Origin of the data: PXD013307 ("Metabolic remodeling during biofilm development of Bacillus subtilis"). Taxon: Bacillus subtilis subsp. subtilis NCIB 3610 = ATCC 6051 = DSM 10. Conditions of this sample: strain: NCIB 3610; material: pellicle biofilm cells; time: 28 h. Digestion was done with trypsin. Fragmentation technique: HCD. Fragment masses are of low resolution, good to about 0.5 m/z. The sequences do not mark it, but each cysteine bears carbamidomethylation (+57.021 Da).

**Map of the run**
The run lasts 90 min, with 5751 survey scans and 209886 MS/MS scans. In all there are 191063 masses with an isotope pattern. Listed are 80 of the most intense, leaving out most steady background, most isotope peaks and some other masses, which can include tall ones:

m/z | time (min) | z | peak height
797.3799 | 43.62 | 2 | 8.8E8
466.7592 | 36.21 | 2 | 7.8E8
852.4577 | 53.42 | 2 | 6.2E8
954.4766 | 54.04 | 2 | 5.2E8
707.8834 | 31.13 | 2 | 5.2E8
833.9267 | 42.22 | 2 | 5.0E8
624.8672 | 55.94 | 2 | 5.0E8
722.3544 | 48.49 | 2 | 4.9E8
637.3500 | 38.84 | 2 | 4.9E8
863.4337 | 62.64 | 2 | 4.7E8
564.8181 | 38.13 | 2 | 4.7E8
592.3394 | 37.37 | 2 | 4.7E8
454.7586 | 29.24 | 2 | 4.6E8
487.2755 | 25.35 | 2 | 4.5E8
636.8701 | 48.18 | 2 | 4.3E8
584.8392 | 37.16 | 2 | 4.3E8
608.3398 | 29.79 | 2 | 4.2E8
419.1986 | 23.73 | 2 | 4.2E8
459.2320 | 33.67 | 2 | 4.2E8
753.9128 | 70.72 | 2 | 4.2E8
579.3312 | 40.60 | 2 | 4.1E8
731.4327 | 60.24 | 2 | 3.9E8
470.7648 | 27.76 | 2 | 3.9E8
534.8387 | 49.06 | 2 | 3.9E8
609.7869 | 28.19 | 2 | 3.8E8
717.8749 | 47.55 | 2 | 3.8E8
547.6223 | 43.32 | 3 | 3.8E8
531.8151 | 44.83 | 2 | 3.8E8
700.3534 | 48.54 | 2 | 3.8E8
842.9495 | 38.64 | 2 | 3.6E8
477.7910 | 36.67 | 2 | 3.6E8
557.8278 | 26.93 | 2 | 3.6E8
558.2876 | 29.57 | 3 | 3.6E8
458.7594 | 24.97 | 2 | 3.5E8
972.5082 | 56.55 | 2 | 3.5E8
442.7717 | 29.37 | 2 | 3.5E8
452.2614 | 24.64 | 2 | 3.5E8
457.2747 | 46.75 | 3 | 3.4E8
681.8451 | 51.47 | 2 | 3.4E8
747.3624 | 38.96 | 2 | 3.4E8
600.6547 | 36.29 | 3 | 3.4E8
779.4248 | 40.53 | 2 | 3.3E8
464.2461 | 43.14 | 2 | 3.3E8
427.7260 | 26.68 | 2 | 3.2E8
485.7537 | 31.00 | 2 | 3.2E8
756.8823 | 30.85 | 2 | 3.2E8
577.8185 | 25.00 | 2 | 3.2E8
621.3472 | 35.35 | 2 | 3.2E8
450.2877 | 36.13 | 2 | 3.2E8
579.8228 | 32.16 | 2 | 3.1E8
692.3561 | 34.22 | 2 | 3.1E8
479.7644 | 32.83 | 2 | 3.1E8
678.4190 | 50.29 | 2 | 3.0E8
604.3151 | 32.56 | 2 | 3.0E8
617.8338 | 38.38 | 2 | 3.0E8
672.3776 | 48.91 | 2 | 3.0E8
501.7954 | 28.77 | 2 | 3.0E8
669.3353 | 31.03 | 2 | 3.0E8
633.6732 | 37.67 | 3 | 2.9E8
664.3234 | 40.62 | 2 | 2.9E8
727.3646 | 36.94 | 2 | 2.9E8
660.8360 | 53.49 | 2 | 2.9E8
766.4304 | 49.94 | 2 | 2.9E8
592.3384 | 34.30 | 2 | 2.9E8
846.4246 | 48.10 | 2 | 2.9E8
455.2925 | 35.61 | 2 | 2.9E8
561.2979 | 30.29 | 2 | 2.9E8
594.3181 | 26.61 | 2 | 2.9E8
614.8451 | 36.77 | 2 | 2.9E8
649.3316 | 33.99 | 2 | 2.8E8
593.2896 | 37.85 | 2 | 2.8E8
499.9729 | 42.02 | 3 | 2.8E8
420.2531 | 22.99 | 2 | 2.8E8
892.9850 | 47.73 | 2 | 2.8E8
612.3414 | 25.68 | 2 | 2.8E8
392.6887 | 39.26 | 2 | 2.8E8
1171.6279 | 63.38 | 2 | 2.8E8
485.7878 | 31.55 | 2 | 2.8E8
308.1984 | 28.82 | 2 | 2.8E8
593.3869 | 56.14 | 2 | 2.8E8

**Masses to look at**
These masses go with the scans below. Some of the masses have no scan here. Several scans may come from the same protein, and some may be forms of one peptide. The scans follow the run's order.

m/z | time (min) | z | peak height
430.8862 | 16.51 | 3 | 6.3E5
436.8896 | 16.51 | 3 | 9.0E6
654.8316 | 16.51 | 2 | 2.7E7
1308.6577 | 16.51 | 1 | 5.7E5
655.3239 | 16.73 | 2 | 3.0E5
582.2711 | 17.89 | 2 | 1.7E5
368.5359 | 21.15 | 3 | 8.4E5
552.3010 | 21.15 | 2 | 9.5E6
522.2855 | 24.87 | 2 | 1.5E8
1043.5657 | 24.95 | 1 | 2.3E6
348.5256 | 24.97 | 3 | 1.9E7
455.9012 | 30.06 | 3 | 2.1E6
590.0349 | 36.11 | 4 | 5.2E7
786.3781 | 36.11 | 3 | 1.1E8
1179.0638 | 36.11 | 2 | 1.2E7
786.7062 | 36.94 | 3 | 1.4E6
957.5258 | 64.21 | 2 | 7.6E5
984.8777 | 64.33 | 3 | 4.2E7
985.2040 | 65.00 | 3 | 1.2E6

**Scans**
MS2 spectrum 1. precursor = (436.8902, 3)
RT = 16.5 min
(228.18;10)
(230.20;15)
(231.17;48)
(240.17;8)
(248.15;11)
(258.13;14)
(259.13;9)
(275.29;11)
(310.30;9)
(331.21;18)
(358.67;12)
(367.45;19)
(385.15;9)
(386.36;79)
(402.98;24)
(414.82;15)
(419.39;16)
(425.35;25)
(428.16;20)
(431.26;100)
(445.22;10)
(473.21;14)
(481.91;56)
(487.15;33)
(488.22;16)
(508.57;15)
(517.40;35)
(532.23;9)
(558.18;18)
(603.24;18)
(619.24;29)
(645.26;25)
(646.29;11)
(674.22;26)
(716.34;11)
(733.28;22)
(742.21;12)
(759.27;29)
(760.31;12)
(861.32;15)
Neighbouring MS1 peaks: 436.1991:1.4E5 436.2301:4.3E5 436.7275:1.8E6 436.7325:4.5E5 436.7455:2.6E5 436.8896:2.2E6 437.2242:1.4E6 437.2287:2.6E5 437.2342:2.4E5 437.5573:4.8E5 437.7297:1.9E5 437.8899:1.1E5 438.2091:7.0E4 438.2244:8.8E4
Best hit: QFATGANSEQKK (confidence 99%)
Source protein: 5-methyltetrahydropteroyltriglutamate--homocysteine methyltransferase (metE, P80877)
Fragment assignments: y2 +KK (275.29), y4 +EQ (532.23), y5 +S (619.24), y5++ (310.30), y6 +N (733.28), y6++ (367.45), y8 +GA (861.32), y9++ +T (481.91), y10++ +A (517.40), y3-H2O (385.15), b5-H2O (487.15), b6-H2O (558.18), b8-H2O (759.27), a2 (248.15), y2-NH3 or b2-H2O (258.13), y3 or y7++ (402.98), b8-H2O 13C (760.31)

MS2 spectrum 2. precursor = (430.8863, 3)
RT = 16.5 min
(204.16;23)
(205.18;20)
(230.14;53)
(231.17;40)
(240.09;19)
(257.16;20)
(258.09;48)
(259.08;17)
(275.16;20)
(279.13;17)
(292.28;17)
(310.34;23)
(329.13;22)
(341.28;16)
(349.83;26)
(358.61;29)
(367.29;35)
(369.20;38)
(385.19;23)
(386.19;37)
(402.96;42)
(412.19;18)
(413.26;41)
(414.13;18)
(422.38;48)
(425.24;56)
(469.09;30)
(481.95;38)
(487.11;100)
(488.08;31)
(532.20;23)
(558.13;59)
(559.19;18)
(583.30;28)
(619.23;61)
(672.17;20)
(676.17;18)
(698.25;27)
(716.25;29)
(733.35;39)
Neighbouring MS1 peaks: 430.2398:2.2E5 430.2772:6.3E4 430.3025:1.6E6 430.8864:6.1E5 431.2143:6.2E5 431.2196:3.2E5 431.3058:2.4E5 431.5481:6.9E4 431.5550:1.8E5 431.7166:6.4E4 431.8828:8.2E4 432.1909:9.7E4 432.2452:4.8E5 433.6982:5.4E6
Against scan 1, the neutral mass is about 18.01 Da lighter. The peaks in common include scan 1's y2, y4, y5, y6 and y6++.
Best hit: QFAT(-18.01)GANSEQKK (confidence 60%) / QFATGANS(-18.01)EQKK (confidence 10%) / another sequence or form (confidence 30%)
Source protein: 5-methyltetrahydropteroyltriglutamate--homocysteine methyltransferase (metE, P80877), if the peptide is right
Fragment assignments (first sequence): y2 +KK (275.16), y4 +EQ (532.20), y5 +S (619.23), y6 +N (733.35), y6++ (367.29), y7++ +A (402.96), b5 (487.11), b6 +A (558.13), b7 +N (672.17), y3-H2O (385.19), y6-NH3 (716.25), b3-H2O (329.13), b4-H2O (412.19), b5-H2O (469.09), b5 13C (488.08), b6 13C (559.19)

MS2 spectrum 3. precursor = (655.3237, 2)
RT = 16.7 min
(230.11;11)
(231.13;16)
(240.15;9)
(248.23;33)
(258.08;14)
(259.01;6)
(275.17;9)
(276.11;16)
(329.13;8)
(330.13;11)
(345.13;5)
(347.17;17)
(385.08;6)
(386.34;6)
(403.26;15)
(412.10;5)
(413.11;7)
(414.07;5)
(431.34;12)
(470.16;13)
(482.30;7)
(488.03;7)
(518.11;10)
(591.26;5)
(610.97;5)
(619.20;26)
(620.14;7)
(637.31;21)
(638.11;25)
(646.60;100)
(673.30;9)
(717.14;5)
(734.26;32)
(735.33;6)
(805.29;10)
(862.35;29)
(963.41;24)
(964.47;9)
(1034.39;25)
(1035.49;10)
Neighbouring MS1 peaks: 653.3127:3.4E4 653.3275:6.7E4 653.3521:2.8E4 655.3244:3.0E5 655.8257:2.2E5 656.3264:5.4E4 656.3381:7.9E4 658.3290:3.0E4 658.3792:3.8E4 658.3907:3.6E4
Relative to scan 1, the neutral mass is about 0.98 Da heavier. Recurring here: that scan's y2, y5 and y9++.
Best hit: QFATGAN(+0.98)SEQKK (confidence 75%) / QFATGANSEQ(+0.98)KK (confidence 15%)
Source protein: 5-methyltetrahydropteroyltriglutamate--homocysteine methyltransferase (metE, P80877)
Fragment assignments (first sequence): y2 +KK (275.17), y3 +Q (403.26), y5 +SE (619.20), y6 +N(+0.98) (734.26), y7 +A (805.29), y8 +G (862.35), y9 +T (963.41), y9++ (482.30), y10 +A (1034.39), y11++ +F (591.26), b2 +QF (276.11), b3 +A (347.17), y3-H2O (385.08), y3-NH3 (386.34), y6-NH3 (717.14), b3-H2O (329.13), b3-NH3 (330.13), b5-NH3 (488.03), b7-H2O (673.30), a2 (248.23), b2-H2O or y2-NH3 (258.08), parent-H2O++ (646.60), y5 13C (620.14), y6 13C (735.33), y9 13C (964.47)

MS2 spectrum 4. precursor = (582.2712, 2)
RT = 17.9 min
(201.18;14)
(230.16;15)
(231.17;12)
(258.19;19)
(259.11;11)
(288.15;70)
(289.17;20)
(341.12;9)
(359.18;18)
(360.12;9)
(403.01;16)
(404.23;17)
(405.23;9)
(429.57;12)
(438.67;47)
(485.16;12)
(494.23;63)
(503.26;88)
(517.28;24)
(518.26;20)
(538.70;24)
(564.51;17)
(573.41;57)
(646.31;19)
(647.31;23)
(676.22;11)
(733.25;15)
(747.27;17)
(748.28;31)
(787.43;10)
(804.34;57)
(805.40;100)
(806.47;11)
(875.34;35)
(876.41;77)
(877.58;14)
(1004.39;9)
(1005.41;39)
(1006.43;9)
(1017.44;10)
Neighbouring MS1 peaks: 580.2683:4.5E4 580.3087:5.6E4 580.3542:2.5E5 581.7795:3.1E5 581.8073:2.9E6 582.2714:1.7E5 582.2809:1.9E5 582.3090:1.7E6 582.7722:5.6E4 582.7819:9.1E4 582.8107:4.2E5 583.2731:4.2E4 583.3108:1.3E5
Best hit: (-17.03)-QFATGANSEQK (confidence 80%) / (-17.03)-QFTAGANSEQK (confidence 5%)
Source protein: 5-methyltetrahydropteroyltriglutamate--homocysteine methyltransferase (metE, P80877), if the peptide is right
Fragment assignments (first sequence): y3 +EQK (404.23), y6 +ANS (676.22), y7 +G (733.25), b10 (1017.44), y2-NH3 (258.19), parent-H2O++ (573.41)

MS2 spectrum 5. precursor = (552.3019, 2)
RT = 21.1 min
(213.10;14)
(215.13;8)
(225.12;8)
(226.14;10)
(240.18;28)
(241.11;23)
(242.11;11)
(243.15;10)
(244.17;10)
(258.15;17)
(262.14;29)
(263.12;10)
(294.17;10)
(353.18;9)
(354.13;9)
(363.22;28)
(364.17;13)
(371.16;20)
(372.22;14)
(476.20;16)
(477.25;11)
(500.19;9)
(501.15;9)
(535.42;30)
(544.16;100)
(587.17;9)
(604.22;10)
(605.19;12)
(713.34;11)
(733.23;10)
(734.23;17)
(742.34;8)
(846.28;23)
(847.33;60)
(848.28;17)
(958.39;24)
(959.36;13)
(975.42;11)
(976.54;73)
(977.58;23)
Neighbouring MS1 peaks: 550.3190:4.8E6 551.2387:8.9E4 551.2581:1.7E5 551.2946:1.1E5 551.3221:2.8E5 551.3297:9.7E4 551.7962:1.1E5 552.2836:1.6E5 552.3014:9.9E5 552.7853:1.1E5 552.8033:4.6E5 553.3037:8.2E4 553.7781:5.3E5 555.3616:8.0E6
Best hit: KELEQLTDK (confidence 99%)
Source protein: 5-methyltetrahydropteroyltriglutamate--homocysteine methyltransferase (metE, P80877)
Fragment assignments: y2 +DK (262.14), y3 +T (363.22), y4 +L (476.20), y5 +Q (604.22), y6 +E (733.23), y7 +L (846.28), y8 +E (975.42), b2 +KE (258.15), b3 +L (371.16), b4 +E (500.19), y5-NH3 (587.17), y8-NH3 (958.39), b2-H2O (240.18), b3-H2O (353.18), b3-NH3 (354.13), parent-NH3++ (544.16), y8-NH3 13C (959.36)

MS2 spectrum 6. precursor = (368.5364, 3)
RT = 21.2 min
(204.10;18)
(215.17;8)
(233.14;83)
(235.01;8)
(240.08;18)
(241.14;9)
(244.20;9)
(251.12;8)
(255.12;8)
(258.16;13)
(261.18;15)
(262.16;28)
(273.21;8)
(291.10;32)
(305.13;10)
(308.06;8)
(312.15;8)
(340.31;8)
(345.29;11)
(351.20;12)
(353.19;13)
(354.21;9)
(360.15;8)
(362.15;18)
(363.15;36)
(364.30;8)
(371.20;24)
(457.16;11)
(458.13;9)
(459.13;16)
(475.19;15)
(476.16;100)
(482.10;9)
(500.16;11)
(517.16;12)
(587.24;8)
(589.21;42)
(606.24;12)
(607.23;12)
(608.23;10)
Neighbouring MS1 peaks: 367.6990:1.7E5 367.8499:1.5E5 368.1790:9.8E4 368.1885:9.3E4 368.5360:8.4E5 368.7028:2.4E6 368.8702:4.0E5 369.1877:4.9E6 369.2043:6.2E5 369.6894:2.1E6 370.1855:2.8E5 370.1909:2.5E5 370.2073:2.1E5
The same neutral mass as scan 5, at another charge and at about the same time. The peaks in common include scan 5's b2, b4, y2, y3 and y4.
Best hit: KELEQLTDK (confidence 99%)
Source protein: 5-methyltetrahydropteroyltriglutamate--homocysteine methyltransferase (metE, P80877)
Fragment assignments: y2 +DK (262.16), y3 +T (363.15), y4 +L (476.16), b2 +KE (258.16), b4 +LE (500.16), y5-NH3 (587.24), b2-H2O (240.08), b3-H2O (353.19), b3 or b6++ (371.20), y3 13C (364.30)

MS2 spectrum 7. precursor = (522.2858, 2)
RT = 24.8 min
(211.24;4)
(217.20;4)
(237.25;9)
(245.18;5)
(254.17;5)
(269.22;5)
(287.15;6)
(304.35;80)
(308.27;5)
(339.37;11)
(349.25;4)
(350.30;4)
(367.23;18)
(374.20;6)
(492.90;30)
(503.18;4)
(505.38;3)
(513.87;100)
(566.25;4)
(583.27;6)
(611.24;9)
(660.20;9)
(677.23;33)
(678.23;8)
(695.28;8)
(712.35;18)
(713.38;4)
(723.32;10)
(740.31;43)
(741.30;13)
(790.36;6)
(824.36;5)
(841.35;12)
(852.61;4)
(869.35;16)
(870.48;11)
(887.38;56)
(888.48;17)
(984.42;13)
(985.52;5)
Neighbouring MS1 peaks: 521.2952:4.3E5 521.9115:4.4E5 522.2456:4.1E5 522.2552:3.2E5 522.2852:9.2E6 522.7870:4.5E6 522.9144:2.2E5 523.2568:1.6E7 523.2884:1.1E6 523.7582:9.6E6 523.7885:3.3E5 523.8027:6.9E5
Best hit: RPIPFEER (confidence 99%)
Source protein: 5-methyltetrahydropteroyltriglutamate--homocysteine methyltransferase (metE, P80877)
Fragment assignments: y5 (677.23), y6 +I (790.36), y7 +P (887.38), b2 +RP (254.17), b3 +I (367.23), b5 +PF (611.24), b6 +E (740.31), b7 +E (869.35), y2-NH3 (287.15), y5-NH3 (660.20), b3-H2O (349.25), b6-NH3 (723.32), a5 (583.27), a6 (712.35), a7 (841.35), y5++ or a3 (339.37), y5 13C (678.23), b6 13C (741.30), b7 13C (870.48), y7 13C (888.48)

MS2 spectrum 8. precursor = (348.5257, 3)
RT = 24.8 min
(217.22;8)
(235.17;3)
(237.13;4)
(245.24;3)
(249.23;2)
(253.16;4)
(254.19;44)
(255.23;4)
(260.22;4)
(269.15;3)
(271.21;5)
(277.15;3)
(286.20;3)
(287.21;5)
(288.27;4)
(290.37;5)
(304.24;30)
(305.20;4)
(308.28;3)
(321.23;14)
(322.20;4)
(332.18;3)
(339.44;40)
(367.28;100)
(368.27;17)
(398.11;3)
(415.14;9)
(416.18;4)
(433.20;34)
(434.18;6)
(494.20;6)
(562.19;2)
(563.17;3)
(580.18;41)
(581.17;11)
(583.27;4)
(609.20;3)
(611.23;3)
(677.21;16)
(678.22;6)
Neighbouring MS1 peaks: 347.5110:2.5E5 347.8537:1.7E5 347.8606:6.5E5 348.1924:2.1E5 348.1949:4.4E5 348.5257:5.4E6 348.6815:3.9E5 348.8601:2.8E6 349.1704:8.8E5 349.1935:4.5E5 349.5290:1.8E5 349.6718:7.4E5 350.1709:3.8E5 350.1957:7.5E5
The same neutral mass as scan 7, at another charge and at about the same time. Recurring here: that scan's b2, b3 and y5.
Best hit: RPIPFEER (confidence 99%)
Source protein: 5-methyltetrahydropteroyltriglutamate--homocysteine methyltransferase (metE, P80877)
Fragment assignments: y2 +ER (304.24), y3 +E (433.20), y4 +F (580.18), y5 +P (677.21), y5++ (339.44), b2 +RP (254.19), b3 +I (367.28), y2-H2O (286.20), y3-H2O (415.14), b2-NH3 (237.13), b3 13C (368.27), y3 13C (434.18), y4 13C (581.17), y5 13C (678.22)

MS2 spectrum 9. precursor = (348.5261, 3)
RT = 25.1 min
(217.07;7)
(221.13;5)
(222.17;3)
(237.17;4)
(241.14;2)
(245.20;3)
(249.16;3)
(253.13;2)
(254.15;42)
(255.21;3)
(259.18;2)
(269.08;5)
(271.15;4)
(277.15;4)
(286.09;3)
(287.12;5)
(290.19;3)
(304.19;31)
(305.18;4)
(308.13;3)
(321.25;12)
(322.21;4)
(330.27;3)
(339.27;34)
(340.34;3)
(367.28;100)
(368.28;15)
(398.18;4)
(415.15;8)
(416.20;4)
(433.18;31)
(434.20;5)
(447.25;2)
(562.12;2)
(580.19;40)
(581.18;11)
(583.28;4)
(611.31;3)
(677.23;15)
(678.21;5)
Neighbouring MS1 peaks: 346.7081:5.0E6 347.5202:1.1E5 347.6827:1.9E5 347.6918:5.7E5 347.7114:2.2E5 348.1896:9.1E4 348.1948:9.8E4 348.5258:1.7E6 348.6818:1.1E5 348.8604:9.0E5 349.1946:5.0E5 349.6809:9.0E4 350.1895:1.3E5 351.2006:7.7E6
The same neutral mass as scan 7, at another charge and at about the same time. The peaks in common include scan 7's b2, b3, b5 and y5.
Best hit: RPIPFEER (confidence 99%)
Source protein: 5-methyltetrahydropteroyltriglutamate--homocysteine methyltransferase (metE, P80877)
Fragment assignments: y2 +ER (304.19), y3 +E (433.18), y4 +F (580.19), y5 +P (677.23), b2 +RP (254.15), b3 +I (367.28), b5 +PF (611.31), y2-H2O (286.09), y2-NH3 (287.12), y3-H2O (415.15), a3 or y5++ (339.27), b3 13C (368.28), y3 13C (434.20), y4 13C (581.18), y5 13C (678.21)

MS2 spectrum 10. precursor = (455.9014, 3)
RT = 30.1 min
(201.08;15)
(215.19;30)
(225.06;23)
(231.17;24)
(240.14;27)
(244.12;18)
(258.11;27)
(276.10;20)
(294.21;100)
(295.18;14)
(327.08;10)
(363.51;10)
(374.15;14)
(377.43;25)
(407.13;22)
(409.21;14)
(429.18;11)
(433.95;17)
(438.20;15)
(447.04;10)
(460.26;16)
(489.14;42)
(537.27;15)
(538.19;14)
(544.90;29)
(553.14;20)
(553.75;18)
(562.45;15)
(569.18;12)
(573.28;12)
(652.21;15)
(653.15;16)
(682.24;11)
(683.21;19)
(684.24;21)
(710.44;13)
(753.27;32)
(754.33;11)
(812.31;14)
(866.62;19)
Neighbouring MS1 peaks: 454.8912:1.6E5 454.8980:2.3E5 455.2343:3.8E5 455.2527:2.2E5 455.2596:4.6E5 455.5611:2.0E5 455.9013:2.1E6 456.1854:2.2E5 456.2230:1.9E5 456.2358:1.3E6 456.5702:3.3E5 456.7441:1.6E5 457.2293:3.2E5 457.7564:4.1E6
Best hit: ELEQLTDKDFK (confidence 99%)
Source protein: 5-methyltetrahydropteroyltriglutamate--homocysteine methyltransferase (metE, P80877)
Fragment assignments: y2 +FK (294.21), y3 +D (409.21), y4 +K (537.27), y5 +D (652.21), y6 +T (753.27), y6++ (377.43), y7 +L (866.62), y7++ (433.95), y9++ +EQ (562.45), y2-H2O (276.10), b2-H2O (225.06), a2 (215.19), y6 13C (754.33)

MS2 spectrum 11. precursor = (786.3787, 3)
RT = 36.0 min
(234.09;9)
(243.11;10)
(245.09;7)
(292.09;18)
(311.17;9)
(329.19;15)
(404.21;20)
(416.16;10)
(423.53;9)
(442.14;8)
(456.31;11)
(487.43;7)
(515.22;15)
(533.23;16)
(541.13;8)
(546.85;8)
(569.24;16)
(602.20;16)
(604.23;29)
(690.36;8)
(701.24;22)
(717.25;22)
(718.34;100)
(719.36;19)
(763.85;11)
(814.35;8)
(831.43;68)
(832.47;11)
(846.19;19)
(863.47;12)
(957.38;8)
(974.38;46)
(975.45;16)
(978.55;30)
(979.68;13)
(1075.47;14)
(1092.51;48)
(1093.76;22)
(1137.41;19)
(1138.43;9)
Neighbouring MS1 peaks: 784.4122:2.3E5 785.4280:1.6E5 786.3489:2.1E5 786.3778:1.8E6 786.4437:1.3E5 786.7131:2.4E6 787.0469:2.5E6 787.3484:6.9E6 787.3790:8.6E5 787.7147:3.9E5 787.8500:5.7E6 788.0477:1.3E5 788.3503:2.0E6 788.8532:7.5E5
Best hit: KAEWSDEQYQNFINAETKR (confidence 99%)
Source protein: 5-methyltetrahydropteroyltriglutamate--homocysteine methyltransferase (metE, P80877)
Fragment assignments: y3 +TKR (404.21), y4 +E (533.23), y5 +A (604.23), y6 +N (718.34), y7 +I (831.43), y7++ (416.16), y8 +F (978.55), y9 +N (1092.51), y9++ (546.85), b3 +KAE (329.19), b4 +W (515.22), b5 +S (602.20), b6 +D (717.25), b7 +E (846.19), b7++ (423.53), b8 +Q (974.38), b9 +Y (1137.41), b9++ (569.24), b11++ +QN (690.36), b12++ +F (763.85), y6-NH3 (701.24), y7-NH3 (814.35), y9-NH3 (1075.47), b3-H2O (311.17), b8-NH3 (957.38), y6 13C (719.36), y7 13C (832.47), b8 13C (975.45), y8 13C (979.68), b9 13C (1138.43)

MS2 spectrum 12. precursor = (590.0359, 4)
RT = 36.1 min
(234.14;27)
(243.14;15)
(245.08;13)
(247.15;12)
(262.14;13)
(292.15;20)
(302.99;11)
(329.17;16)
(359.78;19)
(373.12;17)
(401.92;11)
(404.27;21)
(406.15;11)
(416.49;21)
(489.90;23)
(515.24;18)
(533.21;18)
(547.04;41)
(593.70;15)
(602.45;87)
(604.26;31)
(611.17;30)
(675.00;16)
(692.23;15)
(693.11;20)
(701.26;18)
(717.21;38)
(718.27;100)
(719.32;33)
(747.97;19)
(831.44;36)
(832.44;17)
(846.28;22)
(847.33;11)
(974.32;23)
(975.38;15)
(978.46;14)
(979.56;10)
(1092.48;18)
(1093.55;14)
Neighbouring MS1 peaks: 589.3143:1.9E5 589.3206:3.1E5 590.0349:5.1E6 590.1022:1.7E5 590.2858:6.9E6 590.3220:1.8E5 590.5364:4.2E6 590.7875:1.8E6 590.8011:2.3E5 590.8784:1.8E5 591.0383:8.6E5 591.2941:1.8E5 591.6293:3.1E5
The same neutral mass as scan 11, at another charge and at about the same time. The peaks in common include scan 11's y3, y4, y5, y6, y7, y8, y9 and y9++.
Best hit: KAEWSDEQYQNFINAETKR (confidence 99%)
Source protein: 5-methyltetrahydropteroyltriglutamate--homocysteine methyltransferase (metE, P80877)
Fragment assignments: y3 +TKR (404.27), y4 +E (533.21), y5 +A (604.26), y6 +N (718.27), y7 +I (831.44), y8 +F (978.46), y8++ (489.90), y9 +N (1092.48), y9++ (547.04), y10++ +Q (611.17), y11++ +Y (692.23), b3 +KAE (329.17), b6 +WSD (717.21), b7 +E (846.28), b8 +Q (974.32), y6-NH3 (701.26), y2 or y5++ (302.99), b4 or y4-H2O (515.24), y6 13C (719.32), y7 13C (832.44), b7 13C (847.33), b8 13C (975.38), y8 13C (979.56), y9 13C (1093.55)

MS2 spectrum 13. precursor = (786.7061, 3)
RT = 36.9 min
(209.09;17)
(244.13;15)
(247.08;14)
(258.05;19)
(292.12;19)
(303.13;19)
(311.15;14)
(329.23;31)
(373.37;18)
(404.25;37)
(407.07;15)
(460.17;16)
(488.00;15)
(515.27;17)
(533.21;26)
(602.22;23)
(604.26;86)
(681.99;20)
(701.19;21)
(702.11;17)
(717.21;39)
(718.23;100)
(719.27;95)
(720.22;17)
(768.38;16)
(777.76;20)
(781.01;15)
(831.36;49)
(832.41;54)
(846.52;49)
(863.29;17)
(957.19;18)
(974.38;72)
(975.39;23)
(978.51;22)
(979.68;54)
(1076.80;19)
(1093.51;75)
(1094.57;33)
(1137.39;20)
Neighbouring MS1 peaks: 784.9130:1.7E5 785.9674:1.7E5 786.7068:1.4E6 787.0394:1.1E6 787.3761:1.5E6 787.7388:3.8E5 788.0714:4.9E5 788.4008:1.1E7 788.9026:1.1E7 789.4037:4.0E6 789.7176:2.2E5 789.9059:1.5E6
Relative to scan 12, this peptide measures about 0.98 Da heavier. Shared peaks include scan 12's b3, b6, b8, y3, y4 and y5.
Best hit: KAEWSDEQYQNFIN(+0.98)AETKR (confidence 70%) / KAEWSDEQYQN(+0.98)FINAETKR (confidence 25%)
Source protein: 5-methyltetrahydropteroyltriglutamate--homocysteine methyltransferase (metE, P80877)
Fragment assignments (first sequence): y2 +KR (303.13), y3 +T (404.25), y4 +E (533.21), y5 +A (604.26), y6 +N(+0.98) (719.27), y7 +I (832.41), y9 +NF (1093.51), b3 +KAE (329.23), b4++ +W (258.05), b5 +S (602.22), b6 +D (717.21), b8 +EQ (974.38), b8++ (488.00), b9 +Y (1137.39), b3-H2O (311.15), b4 or y4-H2O (515.27), parent-H2O+++ (781.01), y6 13C (720.22), b8 13C (975.39), y9 13C (1094.57)

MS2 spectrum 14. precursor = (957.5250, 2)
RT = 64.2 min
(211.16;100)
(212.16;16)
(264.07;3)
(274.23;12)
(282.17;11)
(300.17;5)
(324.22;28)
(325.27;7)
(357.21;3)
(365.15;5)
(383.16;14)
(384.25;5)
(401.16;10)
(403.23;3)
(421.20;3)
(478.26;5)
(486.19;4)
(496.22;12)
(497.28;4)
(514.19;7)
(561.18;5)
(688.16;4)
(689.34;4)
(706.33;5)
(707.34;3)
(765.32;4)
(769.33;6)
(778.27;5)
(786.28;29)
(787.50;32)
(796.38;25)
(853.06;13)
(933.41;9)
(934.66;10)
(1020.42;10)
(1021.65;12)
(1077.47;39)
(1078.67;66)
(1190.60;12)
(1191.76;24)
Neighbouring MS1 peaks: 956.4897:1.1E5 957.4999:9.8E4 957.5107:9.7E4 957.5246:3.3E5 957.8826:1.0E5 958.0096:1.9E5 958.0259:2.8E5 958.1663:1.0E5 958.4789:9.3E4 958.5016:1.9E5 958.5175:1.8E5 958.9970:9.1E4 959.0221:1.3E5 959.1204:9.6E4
Best hit: PLLPTTTIGSFPQSAEVR (confidence 99%)
Source protein: 5-methyltetrahydropteroyltriglutamate--homocysteine methyltransferase (metE, P80877)
Fragment assignments: y2 +VR (274.23), y5 +SAE (561.18), y6 +Q (689.34), y7 +P (786.28), y8 +F (933.41), y9 +S (1020.42), y10 +G (1077.47), y11 +I (1190.60), y15++ (796.38), b2 +PL (211.16), b3 +L (324.22), b4 +P (421.20), y7-NH3 (769.33), b7-H2O (706.33)

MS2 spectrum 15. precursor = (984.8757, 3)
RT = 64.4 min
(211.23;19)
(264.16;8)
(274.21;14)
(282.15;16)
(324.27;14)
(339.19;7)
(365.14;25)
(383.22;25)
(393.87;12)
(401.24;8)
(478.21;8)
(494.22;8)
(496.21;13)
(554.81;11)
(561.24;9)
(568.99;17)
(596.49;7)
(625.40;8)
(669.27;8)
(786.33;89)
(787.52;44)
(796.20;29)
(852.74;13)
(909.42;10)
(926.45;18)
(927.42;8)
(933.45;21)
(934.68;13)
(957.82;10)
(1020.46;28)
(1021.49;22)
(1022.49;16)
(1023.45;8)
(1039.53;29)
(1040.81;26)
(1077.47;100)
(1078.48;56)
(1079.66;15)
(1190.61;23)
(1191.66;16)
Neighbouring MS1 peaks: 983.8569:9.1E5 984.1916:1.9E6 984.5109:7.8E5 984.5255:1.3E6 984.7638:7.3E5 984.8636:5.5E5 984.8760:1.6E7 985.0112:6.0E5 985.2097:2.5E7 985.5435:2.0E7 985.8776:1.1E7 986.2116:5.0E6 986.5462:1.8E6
Relative to scan 14, this peptide measures about 1038.57 Da heavier. Shared peaks include scan 14's y2, y5, y7, y8, y9, y10, y11 and y15++.
Best hit: LALQNESLGLPLLPTTTIGSFPQSAEVR (confidence 90%)
Source protein: 5-methyltetrahydropteroyltriglutamate--homocysteine methyltransferase (metE, P80877)
Fragment assignments: y2 +VR (274.21), y5 +SAE (561.24), y7 +PQ (786.33), y7++ (393.87), y8 +F (933.45), y9 +S (1020.46), y10 +G (1077.47), y11 +I (1190.61), y15++ (796.20), y16++ +L (852.74), b6 (669.27), b9 +SLG (926.45), b10 +L (1039.53), b11++ +P (568.99), b12++ +L (625.40), b9-NH3 or y17++ (909.42), y7 13C (787.52), b9 13C (927.42), y10 13C (1078.48), y11 13C (1191.66)

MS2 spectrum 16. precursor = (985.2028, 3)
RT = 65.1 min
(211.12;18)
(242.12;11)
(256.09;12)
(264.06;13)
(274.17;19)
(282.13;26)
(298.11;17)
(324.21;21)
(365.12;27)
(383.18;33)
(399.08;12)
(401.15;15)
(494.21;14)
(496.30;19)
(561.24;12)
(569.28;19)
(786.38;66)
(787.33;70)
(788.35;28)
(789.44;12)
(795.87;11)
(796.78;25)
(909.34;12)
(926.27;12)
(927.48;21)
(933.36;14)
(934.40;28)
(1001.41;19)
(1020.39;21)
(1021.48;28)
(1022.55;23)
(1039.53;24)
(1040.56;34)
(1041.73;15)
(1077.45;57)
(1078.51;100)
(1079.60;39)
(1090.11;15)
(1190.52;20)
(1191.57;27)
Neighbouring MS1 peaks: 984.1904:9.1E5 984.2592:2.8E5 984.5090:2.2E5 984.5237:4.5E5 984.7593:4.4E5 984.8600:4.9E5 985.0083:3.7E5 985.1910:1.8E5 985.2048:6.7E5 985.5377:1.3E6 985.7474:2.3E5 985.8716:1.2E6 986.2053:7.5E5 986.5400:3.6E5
Best hit: LALQN(+0.98)ESLGLPLLPTTTIGSFPQSAEVR (confidence 45%) / LALQ(+0.98)NESLGLPLLPTTTIGSFPQSAEVR (confidence 25%) / LALQNESLGLPLLPTTTIGSFPQ(+0.98)SAEVR (confidence 5%) / another sequence or form (confidence 25%)
Source protein: 5-methyltetrahydropteroyltriglutamate--homocysteine methyltransferase (metE, P80877), if the peptide is right
Fragment assignments (first sequence): y2 +VR (274.17), y5 +SAE (561.24), y7 +PQ (786.38), y8 +F (933.36), y9 +S (1020.39), y10 +G (1077.45), y11 +I (1190.52), y15++ (795.87), b3 +LAL (298.11), b9 (927.48), b10 +L (1040.56), b11++ +P (569.28), y2-H2O (256.09), y21-H2O++ (1090.11), y15-H2O++ or y15-NH3++ (787.33), y17++ or b9-H2O (909.34), b10 13C (1041.73)

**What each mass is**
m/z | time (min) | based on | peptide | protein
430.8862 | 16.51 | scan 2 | QFAT(-18.01)GANSEQKK (uncertain) | metE, if the peptide is right
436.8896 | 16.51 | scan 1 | QFATGANSEQKK | metE
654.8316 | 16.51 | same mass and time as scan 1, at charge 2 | QFATGANSEQKK | metE
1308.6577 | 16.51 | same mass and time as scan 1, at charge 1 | QFATGANSEQKK | metE
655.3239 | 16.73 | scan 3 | QFATGAN(+0.98)SEQKK (site uncertain) | metE
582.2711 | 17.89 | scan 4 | (-17.03)-QFATGANSEQK (uncertain) | metE, if the peptide is right
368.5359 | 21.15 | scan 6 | KELEQLTDK | metE
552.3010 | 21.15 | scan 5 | KELEQLTDK | metE
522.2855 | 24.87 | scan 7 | RPIPFEER | metE
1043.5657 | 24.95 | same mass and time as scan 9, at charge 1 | RPIPFEER | metE
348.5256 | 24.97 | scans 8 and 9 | RPIPFEER | metE
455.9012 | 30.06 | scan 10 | ELEQLTDKDFK | metE
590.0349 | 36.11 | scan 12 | KAEWSDEQYQNFINAETKR | metE
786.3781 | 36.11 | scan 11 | KAEWSDEQYQNFINAETKR | metE
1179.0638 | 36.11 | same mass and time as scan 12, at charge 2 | KAEWSDEQYQNFINAETKR | metE
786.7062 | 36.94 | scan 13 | KAEWSDEQYQNFIN(+0.98)AETKR (site uncertain) | metE
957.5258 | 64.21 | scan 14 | PLLPTTTIGSFPQSAEVR | metE
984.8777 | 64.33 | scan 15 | LALQNESLGLPLLPTTTIGSFPQSAEVR | metE
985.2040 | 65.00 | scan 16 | LALQN(+0.98)ESLGLPLLPTTTIGSFPQSAEVR (only a guess) | metE, if the peptide is right

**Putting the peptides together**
- Scans 1, 3, 5, 6, 7, 8, 9, 10, 11, 12, 13, 14 and 15: 7 peptides of 5-methyltetrahydropteroyltriglutamate--homocysteine methyltransferase (metE, P80877). These scans cover residues 387-445 and 453-471 of its 762 residues. Scans 2, 4 and 16 may belong here too.